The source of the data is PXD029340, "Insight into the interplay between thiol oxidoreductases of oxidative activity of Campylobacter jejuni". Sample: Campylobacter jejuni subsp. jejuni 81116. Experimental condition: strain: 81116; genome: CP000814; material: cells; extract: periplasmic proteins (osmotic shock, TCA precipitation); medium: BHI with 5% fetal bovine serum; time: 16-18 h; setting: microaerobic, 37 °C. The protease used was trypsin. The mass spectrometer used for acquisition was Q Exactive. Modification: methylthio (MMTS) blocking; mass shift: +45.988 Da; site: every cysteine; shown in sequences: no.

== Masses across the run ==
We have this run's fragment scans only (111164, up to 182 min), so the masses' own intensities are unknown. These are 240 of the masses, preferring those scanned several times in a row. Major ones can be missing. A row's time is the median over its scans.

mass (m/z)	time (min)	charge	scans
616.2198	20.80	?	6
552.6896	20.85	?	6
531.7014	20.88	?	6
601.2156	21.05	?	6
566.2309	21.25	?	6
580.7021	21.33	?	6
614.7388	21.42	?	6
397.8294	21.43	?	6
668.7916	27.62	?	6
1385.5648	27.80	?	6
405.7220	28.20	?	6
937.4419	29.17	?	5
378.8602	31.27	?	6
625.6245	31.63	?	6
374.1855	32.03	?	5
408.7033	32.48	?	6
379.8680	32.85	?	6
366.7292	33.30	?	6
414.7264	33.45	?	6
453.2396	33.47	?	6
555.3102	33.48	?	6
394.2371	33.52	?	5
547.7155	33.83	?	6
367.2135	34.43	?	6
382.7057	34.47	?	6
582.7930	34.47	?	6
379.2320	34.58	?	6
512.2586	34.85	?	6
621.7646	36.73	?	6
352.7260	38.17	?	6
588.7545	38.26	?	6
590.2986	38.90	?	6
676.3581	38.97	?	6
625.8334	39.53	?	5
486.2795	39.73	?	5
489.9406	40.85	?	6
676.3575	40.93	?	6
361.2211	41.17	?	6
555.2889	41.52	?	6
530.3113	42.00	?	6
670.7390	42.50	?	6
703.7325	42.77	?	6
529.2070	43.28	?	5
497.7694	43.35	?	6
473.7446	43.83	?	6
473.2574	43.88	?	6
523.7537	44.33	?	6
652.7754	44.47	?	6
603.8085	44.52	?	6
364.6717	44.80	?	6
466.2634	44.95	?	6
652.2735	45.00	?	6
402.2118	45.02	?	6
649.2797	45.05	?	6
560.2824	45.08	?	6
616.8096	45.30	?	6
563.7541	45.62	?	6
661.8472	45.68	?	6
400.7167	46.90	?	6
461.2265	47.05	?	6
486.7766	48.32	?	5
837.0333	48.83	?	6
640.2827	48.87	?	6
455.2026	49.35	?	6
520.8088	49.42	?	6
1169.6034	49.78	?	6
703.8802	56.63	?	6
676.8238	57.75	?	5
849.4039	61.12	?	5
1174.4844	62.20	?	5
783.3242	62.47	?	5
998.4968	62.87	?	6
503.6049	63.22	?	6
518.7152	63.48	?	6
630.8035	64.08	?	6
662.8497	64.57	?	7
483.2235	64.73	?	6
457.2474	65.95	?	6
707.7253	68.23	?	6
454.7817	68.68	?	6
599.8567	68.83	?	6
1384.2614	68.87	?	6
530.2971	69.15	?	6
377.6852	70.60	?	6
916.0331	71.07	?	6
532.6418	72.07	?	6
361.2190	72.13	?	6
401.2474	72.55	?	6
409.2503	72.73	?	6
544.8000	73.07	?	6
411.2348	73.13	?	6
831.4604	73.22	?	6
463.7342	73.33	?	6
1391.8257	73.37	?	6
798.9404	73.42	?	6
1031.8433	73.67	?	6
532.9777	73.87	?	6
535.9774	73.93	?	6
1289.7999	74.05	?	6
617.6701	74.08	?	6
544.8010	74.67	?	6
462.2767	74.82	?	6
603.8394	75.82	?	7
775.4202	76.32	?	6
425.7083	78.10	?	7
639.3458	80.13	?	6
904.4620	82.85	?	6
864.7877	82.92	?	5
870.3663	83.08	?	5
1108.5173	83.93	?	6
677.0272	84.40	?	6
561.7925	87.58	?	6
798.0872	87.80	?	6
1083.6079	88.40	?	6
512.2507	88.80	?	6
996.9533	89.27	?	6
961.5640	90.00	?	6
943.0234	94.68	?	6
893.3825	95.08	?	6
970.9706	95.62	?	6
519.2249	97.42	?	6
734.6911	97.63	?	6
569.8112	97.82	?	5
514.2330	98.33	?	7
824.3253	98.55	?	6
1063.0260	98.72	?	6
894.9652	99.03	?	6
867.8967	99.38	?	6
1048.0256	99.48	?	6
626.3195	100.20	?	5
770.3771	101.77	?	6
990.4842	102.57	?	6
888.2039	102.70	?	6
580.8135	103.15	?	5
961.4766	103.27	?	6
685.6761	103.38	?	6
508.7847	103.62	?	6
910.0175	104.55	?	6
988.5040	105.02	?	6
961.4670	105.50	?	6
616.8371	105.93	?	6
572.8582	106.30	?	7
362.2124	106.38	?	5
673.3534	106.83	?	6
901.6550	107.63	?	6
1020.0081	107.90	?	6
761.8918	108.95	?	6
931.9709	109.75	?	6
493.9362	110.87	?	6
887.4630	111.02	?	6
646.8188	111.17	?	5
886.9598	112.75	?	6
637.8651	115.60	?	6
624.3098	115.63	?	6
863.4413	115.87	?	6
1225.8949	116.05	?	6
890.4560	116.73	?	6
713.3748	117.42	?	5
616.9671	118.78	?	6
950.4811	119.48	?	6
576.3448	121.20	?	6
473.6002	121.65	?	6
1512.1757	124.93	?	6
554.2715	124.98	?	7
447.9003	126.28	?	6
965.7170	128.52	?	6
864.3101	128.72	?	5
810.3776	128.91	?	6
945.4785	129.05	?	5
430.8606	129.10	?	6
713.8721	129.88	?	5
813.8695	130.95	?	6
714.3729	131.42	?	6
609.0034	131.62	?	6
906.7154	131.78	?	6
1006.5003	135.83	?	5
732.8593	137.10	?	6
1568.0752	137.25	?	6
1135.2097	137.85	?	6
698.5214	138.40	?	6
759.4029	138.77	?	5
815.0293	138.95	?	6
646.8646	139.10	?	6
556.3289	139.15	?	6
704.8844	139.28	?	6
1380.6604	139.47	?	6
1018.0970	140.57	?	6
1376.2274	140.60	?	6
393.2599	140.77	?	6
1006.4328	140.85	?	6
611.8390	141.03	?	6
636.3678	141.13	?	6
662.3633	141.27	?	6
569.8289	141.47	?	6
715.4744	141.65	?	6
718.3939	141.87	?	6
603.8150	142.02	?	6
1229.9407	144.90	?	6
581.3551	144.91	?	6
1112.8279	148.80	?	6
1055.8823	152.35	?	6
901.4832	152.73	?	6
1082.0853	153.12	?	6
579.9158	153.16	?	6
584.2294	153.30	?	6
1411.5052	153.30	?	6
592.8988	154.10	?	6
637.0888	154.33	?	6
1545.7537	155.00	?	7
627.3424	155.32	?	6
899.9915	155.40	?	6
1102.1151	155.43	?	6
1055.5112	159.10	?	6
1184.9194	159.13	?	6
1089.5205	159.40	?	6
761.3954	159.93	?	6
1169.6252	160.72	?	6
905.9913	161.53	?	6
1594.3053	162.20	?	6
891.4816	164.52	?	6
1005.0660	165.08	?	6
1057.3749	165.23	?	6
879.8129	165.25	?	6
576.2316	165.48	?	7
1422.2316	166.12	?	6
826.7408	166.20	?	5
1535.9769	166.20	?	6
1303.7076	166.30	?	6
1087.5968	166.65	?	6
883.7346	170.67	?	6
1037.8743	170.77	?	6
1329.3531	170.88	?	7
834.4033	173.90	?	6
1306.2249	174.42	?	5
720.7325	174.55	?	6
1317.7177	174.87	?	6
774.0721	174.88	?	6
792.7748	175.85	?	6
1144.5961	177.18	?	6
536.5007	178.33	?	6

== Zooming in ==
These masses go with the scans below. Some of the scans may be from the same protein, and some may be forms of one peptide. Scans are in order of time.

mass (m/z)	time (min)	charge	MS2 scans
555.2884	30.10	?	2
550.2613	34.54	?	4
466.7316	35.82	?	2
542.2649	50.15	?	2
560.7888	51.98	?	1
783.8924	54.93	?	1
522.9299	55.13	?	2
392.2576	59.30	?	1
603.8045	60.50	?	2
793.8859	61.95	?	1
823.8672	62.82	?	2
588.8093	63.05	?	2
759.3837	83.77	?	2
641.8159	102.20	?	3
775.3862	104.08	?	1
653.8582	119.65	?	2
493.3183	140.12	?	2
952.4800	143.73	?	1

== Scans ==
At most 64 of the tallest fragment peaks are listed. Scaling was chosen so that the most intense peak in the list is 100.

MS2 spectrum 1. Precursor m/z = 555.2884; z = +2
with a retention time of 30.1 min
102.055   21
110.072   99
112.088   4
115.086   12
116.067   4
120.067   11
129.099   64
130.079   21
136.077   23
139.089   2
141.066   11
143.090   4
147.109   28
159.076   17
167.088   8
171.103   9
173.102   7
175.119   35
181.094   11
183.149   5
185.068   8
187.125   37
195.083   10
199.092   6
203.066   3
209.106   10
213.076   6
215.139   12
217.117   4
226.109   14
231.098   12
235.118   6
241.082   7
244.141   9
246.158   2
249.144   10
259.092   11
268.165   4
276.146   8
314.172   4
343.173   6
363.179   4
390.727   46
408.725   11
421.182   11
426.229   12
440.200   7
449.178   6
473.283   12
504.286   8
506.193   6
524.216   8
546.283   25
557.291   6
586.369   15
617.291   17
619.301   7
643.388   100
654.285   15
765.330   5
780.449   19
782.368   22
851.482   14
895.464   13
Explained peaks:
* 102.055 = a1
* 110.072 = immonium H
* 112.088 = immonium R-17
* 175.119 = y1
* 209.106 = internal AH
* 231.098 = a2
* 241.082 = b2-18
* 246.158 = y2
* 259.092 = b2
* 343.173 = y3-17
* 390.727 = y7^2+
* 449.178 = b4-18
* 473.283 = y4
* 524.216 = b5
* 546.283 = precursor-18^2+
* 586.369 = y5
* 643.388 = y6
* 780.449 = y7
* 851.482 = y8
Putative IDs:
1) EEAHGLINAR [99%]
Protein: Fumarate reductase flavoprotein subunit (F9I23_07635, A0A626NCS5)

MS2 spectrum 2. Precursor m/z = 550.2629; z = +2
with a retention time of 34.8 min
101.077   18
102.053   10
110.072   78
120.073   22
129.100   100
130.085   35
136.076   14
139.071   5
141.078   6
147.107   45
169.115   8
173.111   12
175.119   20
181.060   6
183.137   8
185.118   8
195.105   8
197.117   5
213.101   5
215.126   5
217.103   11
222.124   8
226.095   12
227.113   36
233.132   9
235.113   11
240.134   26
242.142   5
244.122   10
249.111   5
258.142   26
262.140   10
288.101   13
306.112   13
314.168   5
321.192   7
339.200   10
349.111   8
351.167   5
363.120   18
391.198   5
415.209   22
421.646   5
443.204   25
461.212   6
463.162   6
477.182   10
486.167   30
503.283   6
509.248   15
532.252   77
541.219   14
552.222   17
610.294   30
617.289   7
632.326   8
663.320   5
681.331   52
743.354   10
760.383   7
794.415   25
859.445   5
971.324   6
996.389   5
Explained peaks:
* 136.076 = immonium Y
* 175.119 = y1
* 288.101 = b3-18
* 306.112 = b3
* 509.248 = y5
* 610.294 = y6
* 663.320 = y7-18
* 681.331 = y7
* 794.415 = y8
Putative IDs:
1) GTM[+15.9949]IATGGYGR [99%]
Protein: Fumarate reductase flavoprotein subunit (F9I23_07635, A0A626NCS5)

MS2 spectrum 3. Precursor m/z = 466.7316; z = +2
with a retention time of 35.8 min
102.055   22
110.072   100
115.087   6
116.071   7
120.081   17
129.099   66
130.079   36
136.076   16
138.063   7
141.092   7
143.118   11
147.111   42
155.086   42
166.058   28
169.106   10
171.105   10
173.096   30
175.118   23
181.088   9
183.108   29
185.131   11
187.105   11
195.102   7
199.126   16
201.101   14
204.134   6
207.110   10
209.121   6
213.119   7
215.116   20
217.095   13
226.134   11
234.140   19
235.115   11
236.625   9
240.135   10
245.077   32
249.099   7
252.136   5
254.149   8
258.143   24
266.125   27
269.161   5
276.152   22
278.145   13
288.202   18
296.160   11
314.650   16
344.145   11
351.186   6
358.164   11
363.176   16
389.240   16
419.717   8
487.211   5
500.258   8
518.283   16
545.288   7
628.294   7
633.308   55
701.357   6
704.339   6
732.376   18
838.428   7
Explained peaks:
* 102.055 = a1
* 147.111 = y1
* 258.143 = y2-18
* 276.152 = y2
* 389.240 = y3
* 518.283 = y4
* 633.308 = y5
* 732.376 = y6
Putative IDs:
1) EAVDELEK [95%]
Protein: Fumarate reductase flavoprotein subunit (F9I23_07635, A0A626NCS5)

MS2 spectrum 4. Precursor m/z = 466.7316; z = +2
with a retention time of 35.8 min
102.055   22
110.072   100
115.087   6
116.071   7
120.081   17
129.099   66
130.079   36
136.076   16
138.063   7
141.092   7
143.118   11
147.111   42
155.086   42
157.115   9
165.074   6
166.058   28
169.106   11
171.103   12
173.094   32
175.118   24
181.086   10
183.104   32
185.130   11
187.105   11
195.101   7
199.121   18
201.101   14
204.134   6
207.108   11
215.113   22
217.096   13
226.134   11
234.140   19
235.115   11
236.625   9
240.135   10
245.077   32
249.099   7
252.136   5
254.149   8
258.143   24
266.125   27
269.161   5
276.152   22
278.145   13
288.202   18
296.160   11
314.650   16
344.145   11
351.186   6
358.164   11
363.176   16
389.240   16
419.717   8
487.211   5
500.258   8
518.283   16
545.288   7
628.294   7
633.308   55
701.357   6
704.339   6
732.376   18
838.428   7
Same precursor as scan 3 and at about the same time. Recurring here: scan 3's y1, y2, y3, y4, y5 and y6.
Explained peaks:
* 102.055 = a1
* 147.111 = y1
* 173.094 = a2
* 258.143 = y2-18
* 276.152 = y2
* 344.145 = internal VDE
* 358.164 = internal DEL
* 389.240 = y3
* 518.283 = y4
* 633.308 = y5
* 732.376 = y6
Putative IDs:
1) EAVDELEK [95%]
Protein: Fumarate reductase flavoprotein subunit (F9I23_07635, A0A626NCS5)

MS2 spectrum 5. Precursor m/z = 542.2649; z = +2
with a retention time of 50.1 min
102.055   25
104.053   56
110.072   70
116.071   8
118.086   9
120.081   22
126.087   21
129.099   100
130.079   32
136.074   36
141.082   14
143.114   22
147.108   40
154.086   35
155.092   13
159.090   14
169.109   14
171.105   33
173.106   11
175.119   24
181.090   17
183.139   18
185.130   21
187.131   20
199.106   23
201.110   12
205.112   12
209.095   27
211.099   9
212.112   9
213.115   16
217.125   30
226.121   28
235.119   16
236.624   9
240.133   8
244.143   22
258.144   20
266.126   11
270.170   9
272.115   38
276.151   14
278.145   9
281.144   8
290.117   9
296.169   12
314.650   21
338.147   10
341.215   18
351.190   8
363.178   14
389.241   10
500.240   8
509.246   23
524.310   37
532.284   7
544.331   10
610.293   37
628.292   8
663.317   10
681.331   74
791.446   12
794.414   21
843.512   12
Compared with scan 2, this peptide measures about 16.00 Da lighter. The peaks in common include that scan's y1, y5, y6, y7 and y8. Moved by the same mass: scan 2's b3 to 290.117.
Explained peaks:
* 104.053 = immonium M
* 136.074 = immonium Y
* 175.119 = y1
* 290.117 = b3
* 509.246 = y5
* 610.293 = y6
* 663.317 = y7-18
* 681.331 = y7
* 794.414 = y8
Putative IDs:
1) GTMIATGGYGR [99%]
Protein: Fumarate reductase flavoprotein subunit (F9I23_07635, A0A626NCS5)

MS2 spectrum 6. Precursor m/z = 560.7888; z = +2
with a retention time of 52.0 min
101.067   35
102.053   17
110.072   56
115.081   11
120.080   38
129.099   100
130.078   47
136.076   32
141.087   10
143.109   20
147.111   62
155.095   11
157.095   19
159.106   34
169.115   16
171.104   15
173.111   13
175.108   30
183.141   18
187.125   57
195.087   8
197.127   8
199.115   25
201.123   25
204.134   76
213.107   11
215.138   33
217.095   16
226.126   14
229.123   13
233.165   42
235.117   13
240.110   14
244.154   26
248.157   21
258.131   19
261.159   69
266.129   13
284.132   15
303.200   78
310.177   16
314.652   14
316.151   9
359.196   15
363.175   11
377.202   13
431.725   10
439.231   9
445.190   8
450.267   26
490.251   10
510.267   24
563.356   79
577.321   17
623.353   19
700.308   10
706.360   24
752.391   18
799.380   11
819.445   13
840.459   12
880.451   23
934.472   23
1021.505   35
Explained peaks:
* 102.053 = immonium E
* 147.111 = y1
* 248.157 = y2
* 359.196 = y3-18
* 377.202 = y3
* 577.321 = y5
* 706.360 = y6
* 819.445 = y7
* 934.472 = y8
* 1021.505 = y9
Putative IDs:
1) VSDIESIETK [90%]
Protein: Sulfur carrier protein FdhD (fdhD, Q0P8B0)

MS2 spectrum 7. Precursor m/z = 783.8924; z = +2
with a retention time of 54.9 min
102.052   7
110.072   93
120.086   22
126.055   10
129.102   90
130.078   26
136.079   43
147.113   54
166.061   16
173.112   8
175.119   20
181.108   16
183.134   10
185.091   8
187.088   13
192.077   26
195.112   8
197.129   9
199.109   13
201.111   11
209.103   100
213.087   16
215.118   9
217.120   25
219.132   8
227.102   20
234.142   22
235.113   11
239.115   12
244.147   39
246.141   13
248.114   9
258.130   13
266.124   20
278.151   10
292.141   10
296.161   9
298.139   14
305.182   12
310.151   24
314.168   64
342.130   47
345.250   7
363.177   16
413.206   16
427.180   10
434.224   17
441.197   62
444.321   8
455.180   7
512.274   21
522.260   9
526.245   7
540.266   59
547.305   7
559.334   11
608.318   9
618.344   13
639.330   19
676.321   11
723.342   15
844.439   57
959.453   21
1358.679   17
Explained peaks:
* 110.072 = immonium H
* 129.102 = y1-18
* 147.113 = y1
* 181.108 = a2
* 209.103 = b2
* 217.120 = y2-17
* 234.142 = y2
* 292.141 = b3-18
* 296.161 = internal EAI-18
* 298.139 = internal PEA
* 305.182 = y3
* 310.151 = b3
* 314.168 = internal EAI
* 342.130 = internal DPE
* 363.177 = b4-18
* 434.224 = y4
* 540.266 = internal PEAIE
* 547.305 = y5
* 608.318 = b6
* 618.344 = y6
* 723.342 = b7
* 844.439 = y8
* 1358.679 = y13
Putative IDs:
1) AHTANIDPEAIEASK [99%]
Protein: Sulfur carrier protein FdhD (fdhD, Q0P8B0)

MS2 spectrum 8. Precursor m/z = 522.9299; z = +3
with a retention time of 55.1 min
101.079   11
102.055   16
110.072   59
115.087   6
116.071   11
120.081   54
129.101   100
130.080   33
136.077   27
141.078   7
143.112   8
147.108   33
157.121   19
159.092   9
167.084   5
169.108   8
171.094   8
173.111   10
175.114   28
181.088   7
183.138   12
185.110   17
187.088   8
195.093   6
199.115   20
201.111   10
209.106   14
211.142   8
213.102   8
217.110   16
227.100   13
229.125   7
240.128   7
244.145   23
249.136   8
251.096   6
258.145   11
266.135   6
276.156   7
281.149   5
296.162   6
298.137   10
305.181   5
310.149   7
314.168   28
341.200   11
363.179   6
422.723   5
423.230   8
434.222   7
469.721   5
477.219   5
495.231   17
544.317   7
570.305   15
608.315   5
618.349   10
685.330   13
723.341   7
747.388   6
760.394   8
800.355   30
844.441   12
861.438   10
Same neutral mass as scan 7, at another charge and at about the same time. Recurring here: scan 7's b2, b3, b6, b7, y3, y4, y6 and y8.
Explained peaks:
* 102.055 = immonium E
* 110.072 = immonium H
* 129.101 = y1-18
* 209.106 = b2
* 305.181 = y3
* 310.149 = b3
* 363.179 = b4-18
* 422.723 = y8^2+
* 434.222 = y4
* 477.219 = b5-18
* 495.231 = b5
* 608.315 = b6
* 618.349 = y6
* 723.341 = b7
* 747.388 = y7
* 844.441 = y8
Putative IDs:
1) AHTANIDPEAIEASK [99%]
Protein: Sulfur carrier protein FdhD (fdhD, Q0P8B0)

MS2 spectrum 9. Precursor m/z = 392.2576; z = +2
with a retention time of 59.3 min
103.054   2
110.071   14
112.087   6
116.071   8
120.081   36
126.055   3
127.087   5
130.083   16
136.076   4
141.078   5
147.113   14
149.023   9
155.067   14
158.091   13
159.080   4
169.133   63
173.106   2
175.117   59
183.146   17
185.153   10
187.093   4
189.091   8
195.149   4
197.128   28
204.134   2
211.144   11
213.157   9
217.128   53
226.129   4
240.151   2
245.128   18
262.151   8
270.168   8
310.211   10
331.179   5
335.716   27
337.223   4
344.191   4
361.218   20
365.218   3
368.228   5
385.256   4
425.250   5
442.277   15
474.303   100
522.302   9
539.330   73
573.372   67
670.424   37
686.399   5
Explained peaks:
* 112.087 = immonium R-17
* 158.091 = y1-17
* 169.133 = internal PV-28
* 175.117 = y1
* 197.128 = internal PV
* 211.144 = b2
* 262.151 = y2
* 310.211 = b3
* 335.716 = y6^2+
* 344.191 = y3-17
* 361.218 = y3
* 474.303 = y4
* 573.372 = y5
* 670.424 = y6
Putative IDs:
1) IPVLVSR [99%]
Protein: Sulfur carrier protein FdhD (fdhD, Q0P8B0)

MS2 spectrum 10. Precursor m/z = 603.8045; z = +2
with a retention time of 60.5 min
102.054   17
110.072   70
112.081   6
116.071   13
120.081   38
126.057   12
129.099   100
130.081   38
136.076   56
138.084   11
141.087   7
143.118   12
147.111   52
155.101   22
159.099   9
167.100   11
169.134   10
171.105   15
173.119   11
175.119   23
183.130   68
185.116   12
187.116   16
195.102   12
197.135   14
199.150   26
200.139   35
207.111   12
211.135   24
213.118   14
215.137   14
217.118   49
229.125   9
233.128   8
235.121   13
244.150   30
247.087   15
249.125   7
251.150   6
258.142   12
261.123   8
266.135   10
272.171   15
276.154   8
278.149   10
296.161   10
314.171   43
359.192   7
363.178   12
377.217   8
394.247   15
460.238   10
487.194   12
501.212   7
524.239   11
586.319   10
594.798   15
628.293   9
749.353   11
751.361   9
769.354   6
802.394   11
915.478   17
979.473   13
Explained peaks:
* 102.054 = immonium E
* 147.111 = y1
* 200.139 = a2
* 258.142 = y2-18
* 276.154 = y2
* 359.192 = y3-64
* 460.238 = y4-64
* 524.239 = y4
* 594.798 = precursor-18^2+
* 751.361 = y6
* 802.394 = y7-64
* 915.478 = y8-64
* 979.473 = y8
Putative IDs:
1) QVLDNLTM[+15.9949]EK [65%]
Protein: Keratin, type I cytoskeletal 9 (KRT9, P35527, Homo sapiens) (or a close relative), a common contaminant, if the peptide is right

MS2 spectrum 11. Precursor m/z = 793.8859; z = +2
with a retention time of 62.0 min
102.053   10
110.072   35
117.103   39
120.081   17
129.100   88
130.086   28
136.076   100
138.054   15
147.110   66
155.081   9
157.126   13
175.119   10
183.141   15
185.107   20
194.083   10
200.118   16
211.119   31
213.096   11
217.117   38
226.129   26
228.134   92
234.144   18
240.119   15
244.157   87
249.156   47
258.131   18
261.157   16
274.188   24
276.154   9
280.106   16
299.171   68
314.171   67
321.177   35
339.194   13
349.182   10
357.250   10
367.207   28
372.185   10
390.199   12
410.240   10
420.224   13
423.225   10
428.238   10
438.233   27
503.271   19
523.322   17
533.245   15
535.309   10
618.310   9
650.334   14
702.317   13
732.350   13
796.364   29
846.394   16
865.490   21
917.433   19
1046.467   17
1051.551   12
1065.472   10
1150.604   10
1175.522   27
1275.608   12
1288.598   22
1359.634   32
Explained peaks:
* 130.086 = y1-17
* 147.110 = y1
* 228.134 = b2
* 261.157 = y2
* 299.171 = b3
* 314.171 = internal ALE
* 372.185 = y3-18
* 390.199 = y3
* 618.310 = y5
* 732.350 = y6
* 846.394 = y7
* 917.433 = y8
* 1046.467 = y9
* 1175.522 = y10
* 1288.598 = y11
* 1359.634 = y12
Putative IDs:
1) VQALEEANNDLENK [99%]
Protein: Keratin, type I cytoskeletal 9 (KRT9, P35527, Homo sapiens) (or a close relative), a common contaminant

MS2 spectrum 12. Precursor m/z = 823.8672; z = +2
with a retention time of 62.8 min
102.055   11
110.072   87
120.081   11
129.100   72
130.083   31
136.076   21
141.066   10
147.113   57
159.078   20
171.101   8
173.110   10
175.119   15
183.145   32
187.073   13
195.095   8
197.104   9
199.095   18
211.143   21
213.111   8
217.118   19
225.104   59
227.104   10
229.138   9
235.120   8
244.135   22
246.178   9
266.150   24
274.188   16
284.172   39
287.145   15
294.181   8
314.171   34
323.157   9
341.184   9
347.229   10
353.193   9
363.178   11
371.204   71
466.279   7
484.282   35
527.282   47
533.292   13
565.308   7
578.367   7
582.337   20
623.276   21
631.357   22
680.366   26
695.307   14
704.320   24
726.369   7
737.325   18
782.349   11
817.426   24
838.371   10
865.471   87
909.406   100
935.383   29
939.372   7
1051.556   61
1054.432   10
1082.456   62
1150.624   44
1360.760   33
Explained peaks:
* 102.055 = immonium E
* 110.072 = immonium H
* 120.081 = immonium F
* 147.113 = y1
* 159.078 = a2
* 187.073 = b2
* 246.178 = y2
* 347.229 = y3
* 533.292 = y5
* 680.366 = y6
* 817.426 = y7
Putative IDs:
1) GEGDNEDLHFADTVK [99%]
Protein: Fumarate reductase flavoprotein subunit (F9I23_07635, A0A626NCS5)

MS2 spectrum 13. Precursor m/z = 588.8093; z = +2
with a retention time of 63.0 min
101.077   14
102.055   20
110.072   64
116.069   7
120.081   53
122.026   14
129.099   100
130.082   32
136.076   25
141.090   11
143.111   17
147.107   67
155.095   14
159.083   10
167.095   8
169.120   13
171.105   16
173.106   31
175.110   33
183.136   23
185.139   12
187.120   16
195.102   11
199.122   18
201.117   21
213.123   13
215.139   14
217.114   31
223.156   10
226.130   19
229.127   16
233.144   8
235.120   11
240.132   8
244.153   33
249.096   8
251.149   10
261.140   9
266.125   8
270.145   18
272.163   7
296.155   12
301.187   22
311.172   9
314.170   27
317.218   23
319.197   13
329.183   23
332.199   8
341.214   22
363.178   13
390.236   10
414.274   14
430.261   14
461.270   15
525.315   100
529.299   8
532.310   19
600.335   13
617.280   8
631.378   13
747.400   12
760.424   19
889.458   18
Explained peaks:
* 102.055 = immonium E
* 270.145 = b3-18
* 301.187 = y3-18
* 319.197 = y3
* 390.236 = y4
* 461.270 = y5
* 532.310 = y6
* 631.378 = y7
* 760.424 = y8
* 889.458 = y9
Putative IDs:
1) SSLEEVAAATAK [90%]
Protein: Amidohydrolase (FZV72_06860, A0A5Y8YBK7)

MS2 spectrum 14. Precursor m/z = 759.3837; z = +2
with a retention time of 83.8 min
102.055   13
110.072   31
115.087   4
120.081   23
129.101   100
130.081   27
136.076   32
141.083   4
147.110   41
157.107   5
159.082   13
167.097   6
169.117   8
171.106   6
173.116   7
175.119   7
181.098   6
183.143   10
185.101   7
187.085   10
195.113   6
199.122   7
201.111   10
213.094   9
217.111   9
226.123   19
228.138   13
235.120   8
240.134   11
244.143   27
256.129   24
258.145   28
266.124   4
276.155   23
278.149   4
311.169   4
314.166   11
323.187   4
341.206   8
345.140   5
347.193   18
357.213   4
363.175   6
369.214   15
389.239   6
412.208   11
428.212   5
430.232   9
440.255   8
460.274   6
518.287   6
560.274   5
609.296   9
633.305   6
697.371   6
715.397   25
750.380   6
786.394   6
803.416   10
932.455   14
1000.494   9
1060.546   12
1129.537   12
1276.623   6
Compared with scan 3, this peptide measures about 585.30 Da heavier. The peaks in common include that scan's y1, y2, y3, y4 and y5.
Explained peaks:
* 102.055 = immonium E
* 129.101 = y1-18
* 147.110 = y1
* 258.145 = y2-18
* 276.155 = y2
* 345.140 = b4
* 389.239 = y3
* 518.287 = y4
* 633.305 = y5
* 750.380 = precursor-18^2+
* 786.394 = b8
* 803.416 = y7
* 932.455 = y8
* 1000.494 = b10
* 1060.546 = y9
* 1129.537 = b11
Putative IDs:
1) TGEGLKEAVDELEK [99%]
Protein: Fumarate reductase flavoprotein subunit (F9I23_07635, A0A626NCS5)

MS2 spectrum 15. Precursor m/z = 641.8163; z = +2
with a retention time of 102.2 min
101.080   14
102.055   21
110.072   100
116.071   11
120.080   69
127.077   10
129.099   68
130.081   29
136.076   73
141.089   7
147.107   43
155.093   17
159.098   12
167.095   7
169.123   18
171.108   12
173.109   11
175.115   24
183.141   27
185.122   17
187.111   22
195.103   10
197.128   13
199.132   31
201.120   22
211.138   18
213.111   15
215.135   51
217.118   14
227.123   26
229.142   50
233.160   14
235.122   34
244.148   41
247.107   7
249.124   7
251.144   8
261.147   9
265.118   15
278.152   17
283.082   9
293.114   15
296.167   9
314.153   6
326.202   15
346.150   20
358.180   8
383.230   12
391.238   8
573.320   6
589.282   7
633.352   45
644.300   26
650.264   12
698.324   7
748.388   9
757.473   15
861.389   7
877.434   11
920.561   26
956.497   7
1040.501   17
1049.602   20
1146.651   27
Explained peaks:
* 102.055 = immonium E
* 136.076 = immonium Y
* 215.135 = a2
* 278.152 = y2
* 391.238 = y3
* 748.388 = y6
* 877.434 = y7
* 1040.501 = y8
Putative IDs:
1) IEYEELDIMK [90%]
Protein: Fumarate reductase flavoprotein subunit (F9I23_07635, A0A626NCS5)

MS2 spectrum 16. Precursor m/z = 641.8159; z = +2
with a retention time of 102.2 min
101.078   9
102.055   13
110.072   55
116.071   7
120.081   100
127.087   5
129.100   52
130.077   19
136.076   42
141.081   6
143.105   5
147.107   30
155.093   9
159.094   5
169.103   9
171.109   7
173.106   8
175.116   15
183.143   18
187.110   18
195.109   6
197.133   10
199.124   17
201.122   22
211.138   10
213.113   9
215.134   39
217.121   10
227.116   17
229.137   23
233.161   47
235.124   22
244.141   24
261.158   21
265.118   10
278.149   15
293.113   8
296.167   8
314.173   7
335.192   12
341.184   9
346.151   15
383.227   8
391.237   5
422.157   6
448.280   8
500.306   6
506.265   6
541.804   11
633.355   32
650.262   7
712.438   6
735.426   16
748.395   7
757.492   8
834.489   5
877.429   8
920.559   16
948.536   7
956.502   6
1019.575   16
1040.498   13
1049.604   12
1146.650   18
Same precursor as scan 15 and at about the same time. The peaks in common include scan 15's y2, y3, y6, y7 and y8.
Explained peaks:
* 102.055 = immonium E
* 136.076 = immonium Y
* 278.149 = y2
* 391.237 = y3
* 506.265 = y4
* 748.395 = y6
* 877.429 = y7
* 1040.498 = y8
Putative IDs:
1) IEYEELDIMK [90%]
Protein: Fumarate reductase flavoprotein subunit (F9I23_07635, A0A626NCS5)
Another precursor seems to contribute: FLANVSTVLTSK/2 at m/z 640.37, with b2 261.158, y3 335.192, y4 448.280, y7 735.426, y8 834.489, y9 948.536, y10 1019.575

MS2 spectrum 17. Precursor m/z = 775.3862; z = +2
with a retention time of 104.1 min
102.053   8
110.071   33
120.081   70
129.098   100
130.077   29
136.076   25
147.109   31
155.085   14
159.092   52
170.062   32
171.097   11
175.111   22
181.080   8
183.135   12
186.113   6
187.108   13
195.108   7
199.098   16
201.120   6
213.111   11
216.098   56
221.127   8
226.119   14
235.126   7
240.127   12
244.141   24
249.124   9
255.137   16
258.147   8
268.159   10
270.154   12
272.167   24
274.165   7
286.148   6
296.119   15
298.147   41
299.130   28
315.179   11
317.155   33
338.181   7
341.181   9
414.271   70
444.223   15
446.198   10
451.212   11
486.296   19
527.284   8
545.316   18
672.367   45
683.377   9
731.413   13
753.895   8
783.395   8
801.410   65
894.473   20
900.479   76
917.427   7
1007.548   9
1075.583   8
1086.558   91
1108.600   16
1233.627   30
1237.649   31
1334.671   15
Explained peaks:
* 120.081 = immonium F
* 159.092 = immonium W
* 216.098 = b2
* 221.127 = internal TF-28
* 249.124 = internal TF
* 446.198 = b4-18
* 672.367 = y6
* 783.395 = y7-18
* 801.410 = y7
* 900.479 = y8
* 1086.558 = y9
* 1233.627 = y10
* 1334.671 = y11
Putative IDs:
1) TNTFWVEGETLPR [99%]
Protein: Fumarate reductase flavoprotein subunit (F9I23_07635, A0A626NCS5)

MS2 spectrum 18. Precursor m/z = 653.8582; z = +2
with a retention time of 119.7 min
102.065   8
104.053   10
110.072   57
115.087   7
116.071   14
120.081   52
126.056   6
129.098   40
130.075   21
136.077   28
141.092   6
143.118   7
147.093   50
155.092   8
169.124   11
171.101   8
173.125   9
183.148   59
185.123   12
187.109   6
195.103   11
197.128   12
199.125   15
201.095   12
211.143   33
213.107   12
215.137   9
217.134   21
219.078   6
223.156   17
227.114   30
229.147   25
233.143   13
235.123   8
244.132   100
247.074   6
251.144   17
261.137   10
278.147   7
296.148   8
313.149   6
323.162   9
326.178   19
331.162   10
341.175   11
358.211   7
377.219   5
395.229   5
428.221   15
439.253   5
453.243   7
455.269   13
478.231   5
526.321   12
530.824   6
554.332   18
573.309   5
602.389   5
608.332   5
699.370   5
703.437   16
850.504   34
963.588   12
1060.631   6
Explained peaks:
* 104.053 = immonium M
* 120.081 = immonium F
* 219.078 = a2
* 247.074 = b2
* 530.824 = y9^2+
* 602.389 = y5
* 703.437 = y6
* 850.504 = y7
* 963.588 = y8
* 1060.631 = y9
Putative IDs:
1) MDPLFTTQILK [90%]
Protein: Sulfur carrier protein FdhD (fdhD, Q0P8B0)

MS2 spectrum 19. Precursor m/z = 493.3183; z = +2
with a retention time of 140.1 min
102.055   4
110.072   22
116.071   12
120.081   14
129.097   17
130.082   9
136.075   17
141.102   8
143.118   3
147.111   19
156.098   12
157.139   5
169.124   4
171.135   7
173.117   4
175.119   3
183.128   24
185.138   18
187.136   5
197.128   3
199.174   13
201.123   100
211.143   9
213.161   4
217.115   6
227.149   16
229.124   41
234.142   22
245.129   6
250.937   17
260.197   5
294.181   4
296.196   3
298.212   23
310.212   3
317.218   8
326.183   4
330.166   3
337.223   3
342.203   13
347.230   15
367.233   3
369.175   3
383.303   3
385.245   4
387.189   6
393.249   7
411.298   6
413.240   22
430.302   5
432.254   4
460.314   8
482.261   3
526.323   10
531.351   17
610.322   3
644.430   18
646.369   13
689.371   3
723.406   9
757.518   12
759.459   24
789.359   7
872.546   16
Explained peaks:
* 147.111 = y1
* 201.123 = a2
* 217.115 = y2-17
* 234.142 = y2
* 298.212 = internal ILA
* 342.203 = b3
* 347.230 = y3
* 385.245 = internal ALIS
* 411.298 = internal ILAL
* 413.240 = internal DILA
* 460.314 = y4
* 526.323 = b5
* 531.351 = y5
* 644.430 = y6
* 757.518 = y7
* 872.546 = y8
Putative IDs:
1) IDILALISK [99%]
Protein: Single-stranded-DNA-specific exonuclease RecJ (recJ, A0A690UXY8)

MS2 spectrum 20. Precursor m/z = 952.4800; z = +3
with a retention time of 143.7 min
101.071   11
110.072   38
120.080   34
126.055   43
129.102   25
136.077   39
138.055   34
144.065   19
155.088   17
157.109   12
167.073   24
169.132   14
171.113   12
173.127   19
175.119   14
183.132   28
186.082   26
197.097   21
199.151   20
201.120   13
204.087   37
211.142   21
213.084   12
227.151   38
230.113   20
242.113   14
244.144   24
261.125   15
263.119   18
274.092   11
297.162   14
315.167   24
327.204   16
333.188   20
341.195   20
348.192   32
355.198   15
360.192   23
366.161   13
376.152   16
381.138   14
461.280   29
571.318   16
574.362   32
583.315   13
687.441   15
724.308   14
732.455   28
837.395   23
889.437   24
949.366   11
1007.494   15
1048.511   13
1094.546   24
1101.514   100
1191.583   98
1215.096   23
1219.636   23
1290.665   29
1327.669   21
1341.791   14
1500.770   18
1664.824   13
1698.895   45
Explained peaks:
* 101.071 = immonium Q
* 110.072 = immonium H
* 120.080 = immonium F
* 157.109 = y1-18
* 173.127 = a2
* 175.119 = y1
* 201.120 = b2
* 242.113 = internal PSG
* 315.167 = b3
* 355.198 = internal PSGI
* 381.138 = y3
* 724.308 = y6
* 837.395 = y7
* 1007.494 = y9
* 1094.546 = y10
* 1191.583 = y11
* 1290.665 = y12
* 1500.770 = y14
* 1664.824 = b15
* 1698.895 = y16
Putative IDs:
1) LSNMEAVQFHPTPIVPSGILLTEGCR [90%]
Protein: Fumarate reductase flavoprotein subunit (F9I23_07635, A0A626NCS5)
Another precursor seems to contribute: LLIYAILPDGEVVGDSAR/2 at m/z 951.02, with y3 333.188, b5 574.362, b6 687.441, y9 889.437, y11 1101.514

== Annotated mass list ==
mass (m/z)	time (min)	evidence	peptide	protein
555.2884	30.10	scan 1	EEAHGLINAR	Fumarate reductase flavoprotein subunit (A0A626NCS5)
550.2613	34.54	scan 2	GTM[+15.9949]IATGGYGR	Fumarate reductase flavoprotein subunit (A0A626NCS5)
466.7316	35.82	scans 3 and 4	EAVDELEK	Fumarate reductase flavoprotein subunit (A0A626NCS5)
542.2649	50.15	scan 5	GTMIATGGYGR	Fumarate reductase flavoprotein subunit (A0A626NCS5)
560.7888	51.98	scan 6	VSDIESIETK	fdhD
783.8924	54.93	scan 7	AHTANIDPEAIEASK	fdhD
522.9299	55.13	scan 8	AHTANIDPEAIEASK	fdhD
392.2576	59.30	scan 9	IPVLVSR	fdhD
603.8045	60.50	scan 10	QVLDNLTM[+15.9949]EK (uncertain)	KRT9 of Homo sapiens (or a close relative), a contaminant, if the peptide is right
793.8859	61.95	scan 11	VQALEEANNDLENK	KRT9 of Homo sapiens (or a close relative), a contaminant
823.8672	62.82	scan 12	GEGDNEDLHFADTVK	Fumarate reductase flavoprotein subunit (A0A626NCS5)
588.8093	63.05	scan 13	SSLEEVAAATAK	Amidohydrolase (A0A5Y8YBK7)
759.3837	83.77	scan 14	TGEGLKEAVDELEK	Fumarate reductase flavoprotein subunit (A0A626NCS5)
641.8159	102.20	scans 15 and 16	IEYEELDIMK	Fumarate reductase flavoprotein subunit (A0A626NCS5)
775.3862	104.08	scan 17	TNTFWVEGETLPR	Fumarate reductase flavoprotein subunit (A0A626NCS5)
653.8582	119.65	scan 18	MDPLFTTQILK	fdhD
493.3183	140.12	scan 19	IDILALISK	recJ
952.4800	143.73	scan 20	LSNMEAVQFHPTPIVPSGILLTEGCR	Fumarate reductase flavoprotein subunit (A0A626NCS5)

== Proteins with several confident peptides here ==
- Scans 1, 2, 3, 4, 5, 12, 14, 15, 16, 17 and 20: 8 peptides of Fumarate reductase flavoprotein subunit (F9I23_07635, A0A626NCS5). These scans cover residues 61-75, 130-139, 211-221, 248-273, 488-501 and 570-592 of its 663 residues.
- Scans 6, 7, 8, 9 and 18: 4 peptides of Sulfur carrier protein FdhD (fdhD, Q0P8B0). These scans cover residues 1-11, 66-75, 108-122 and 216-222 of its 260 residues.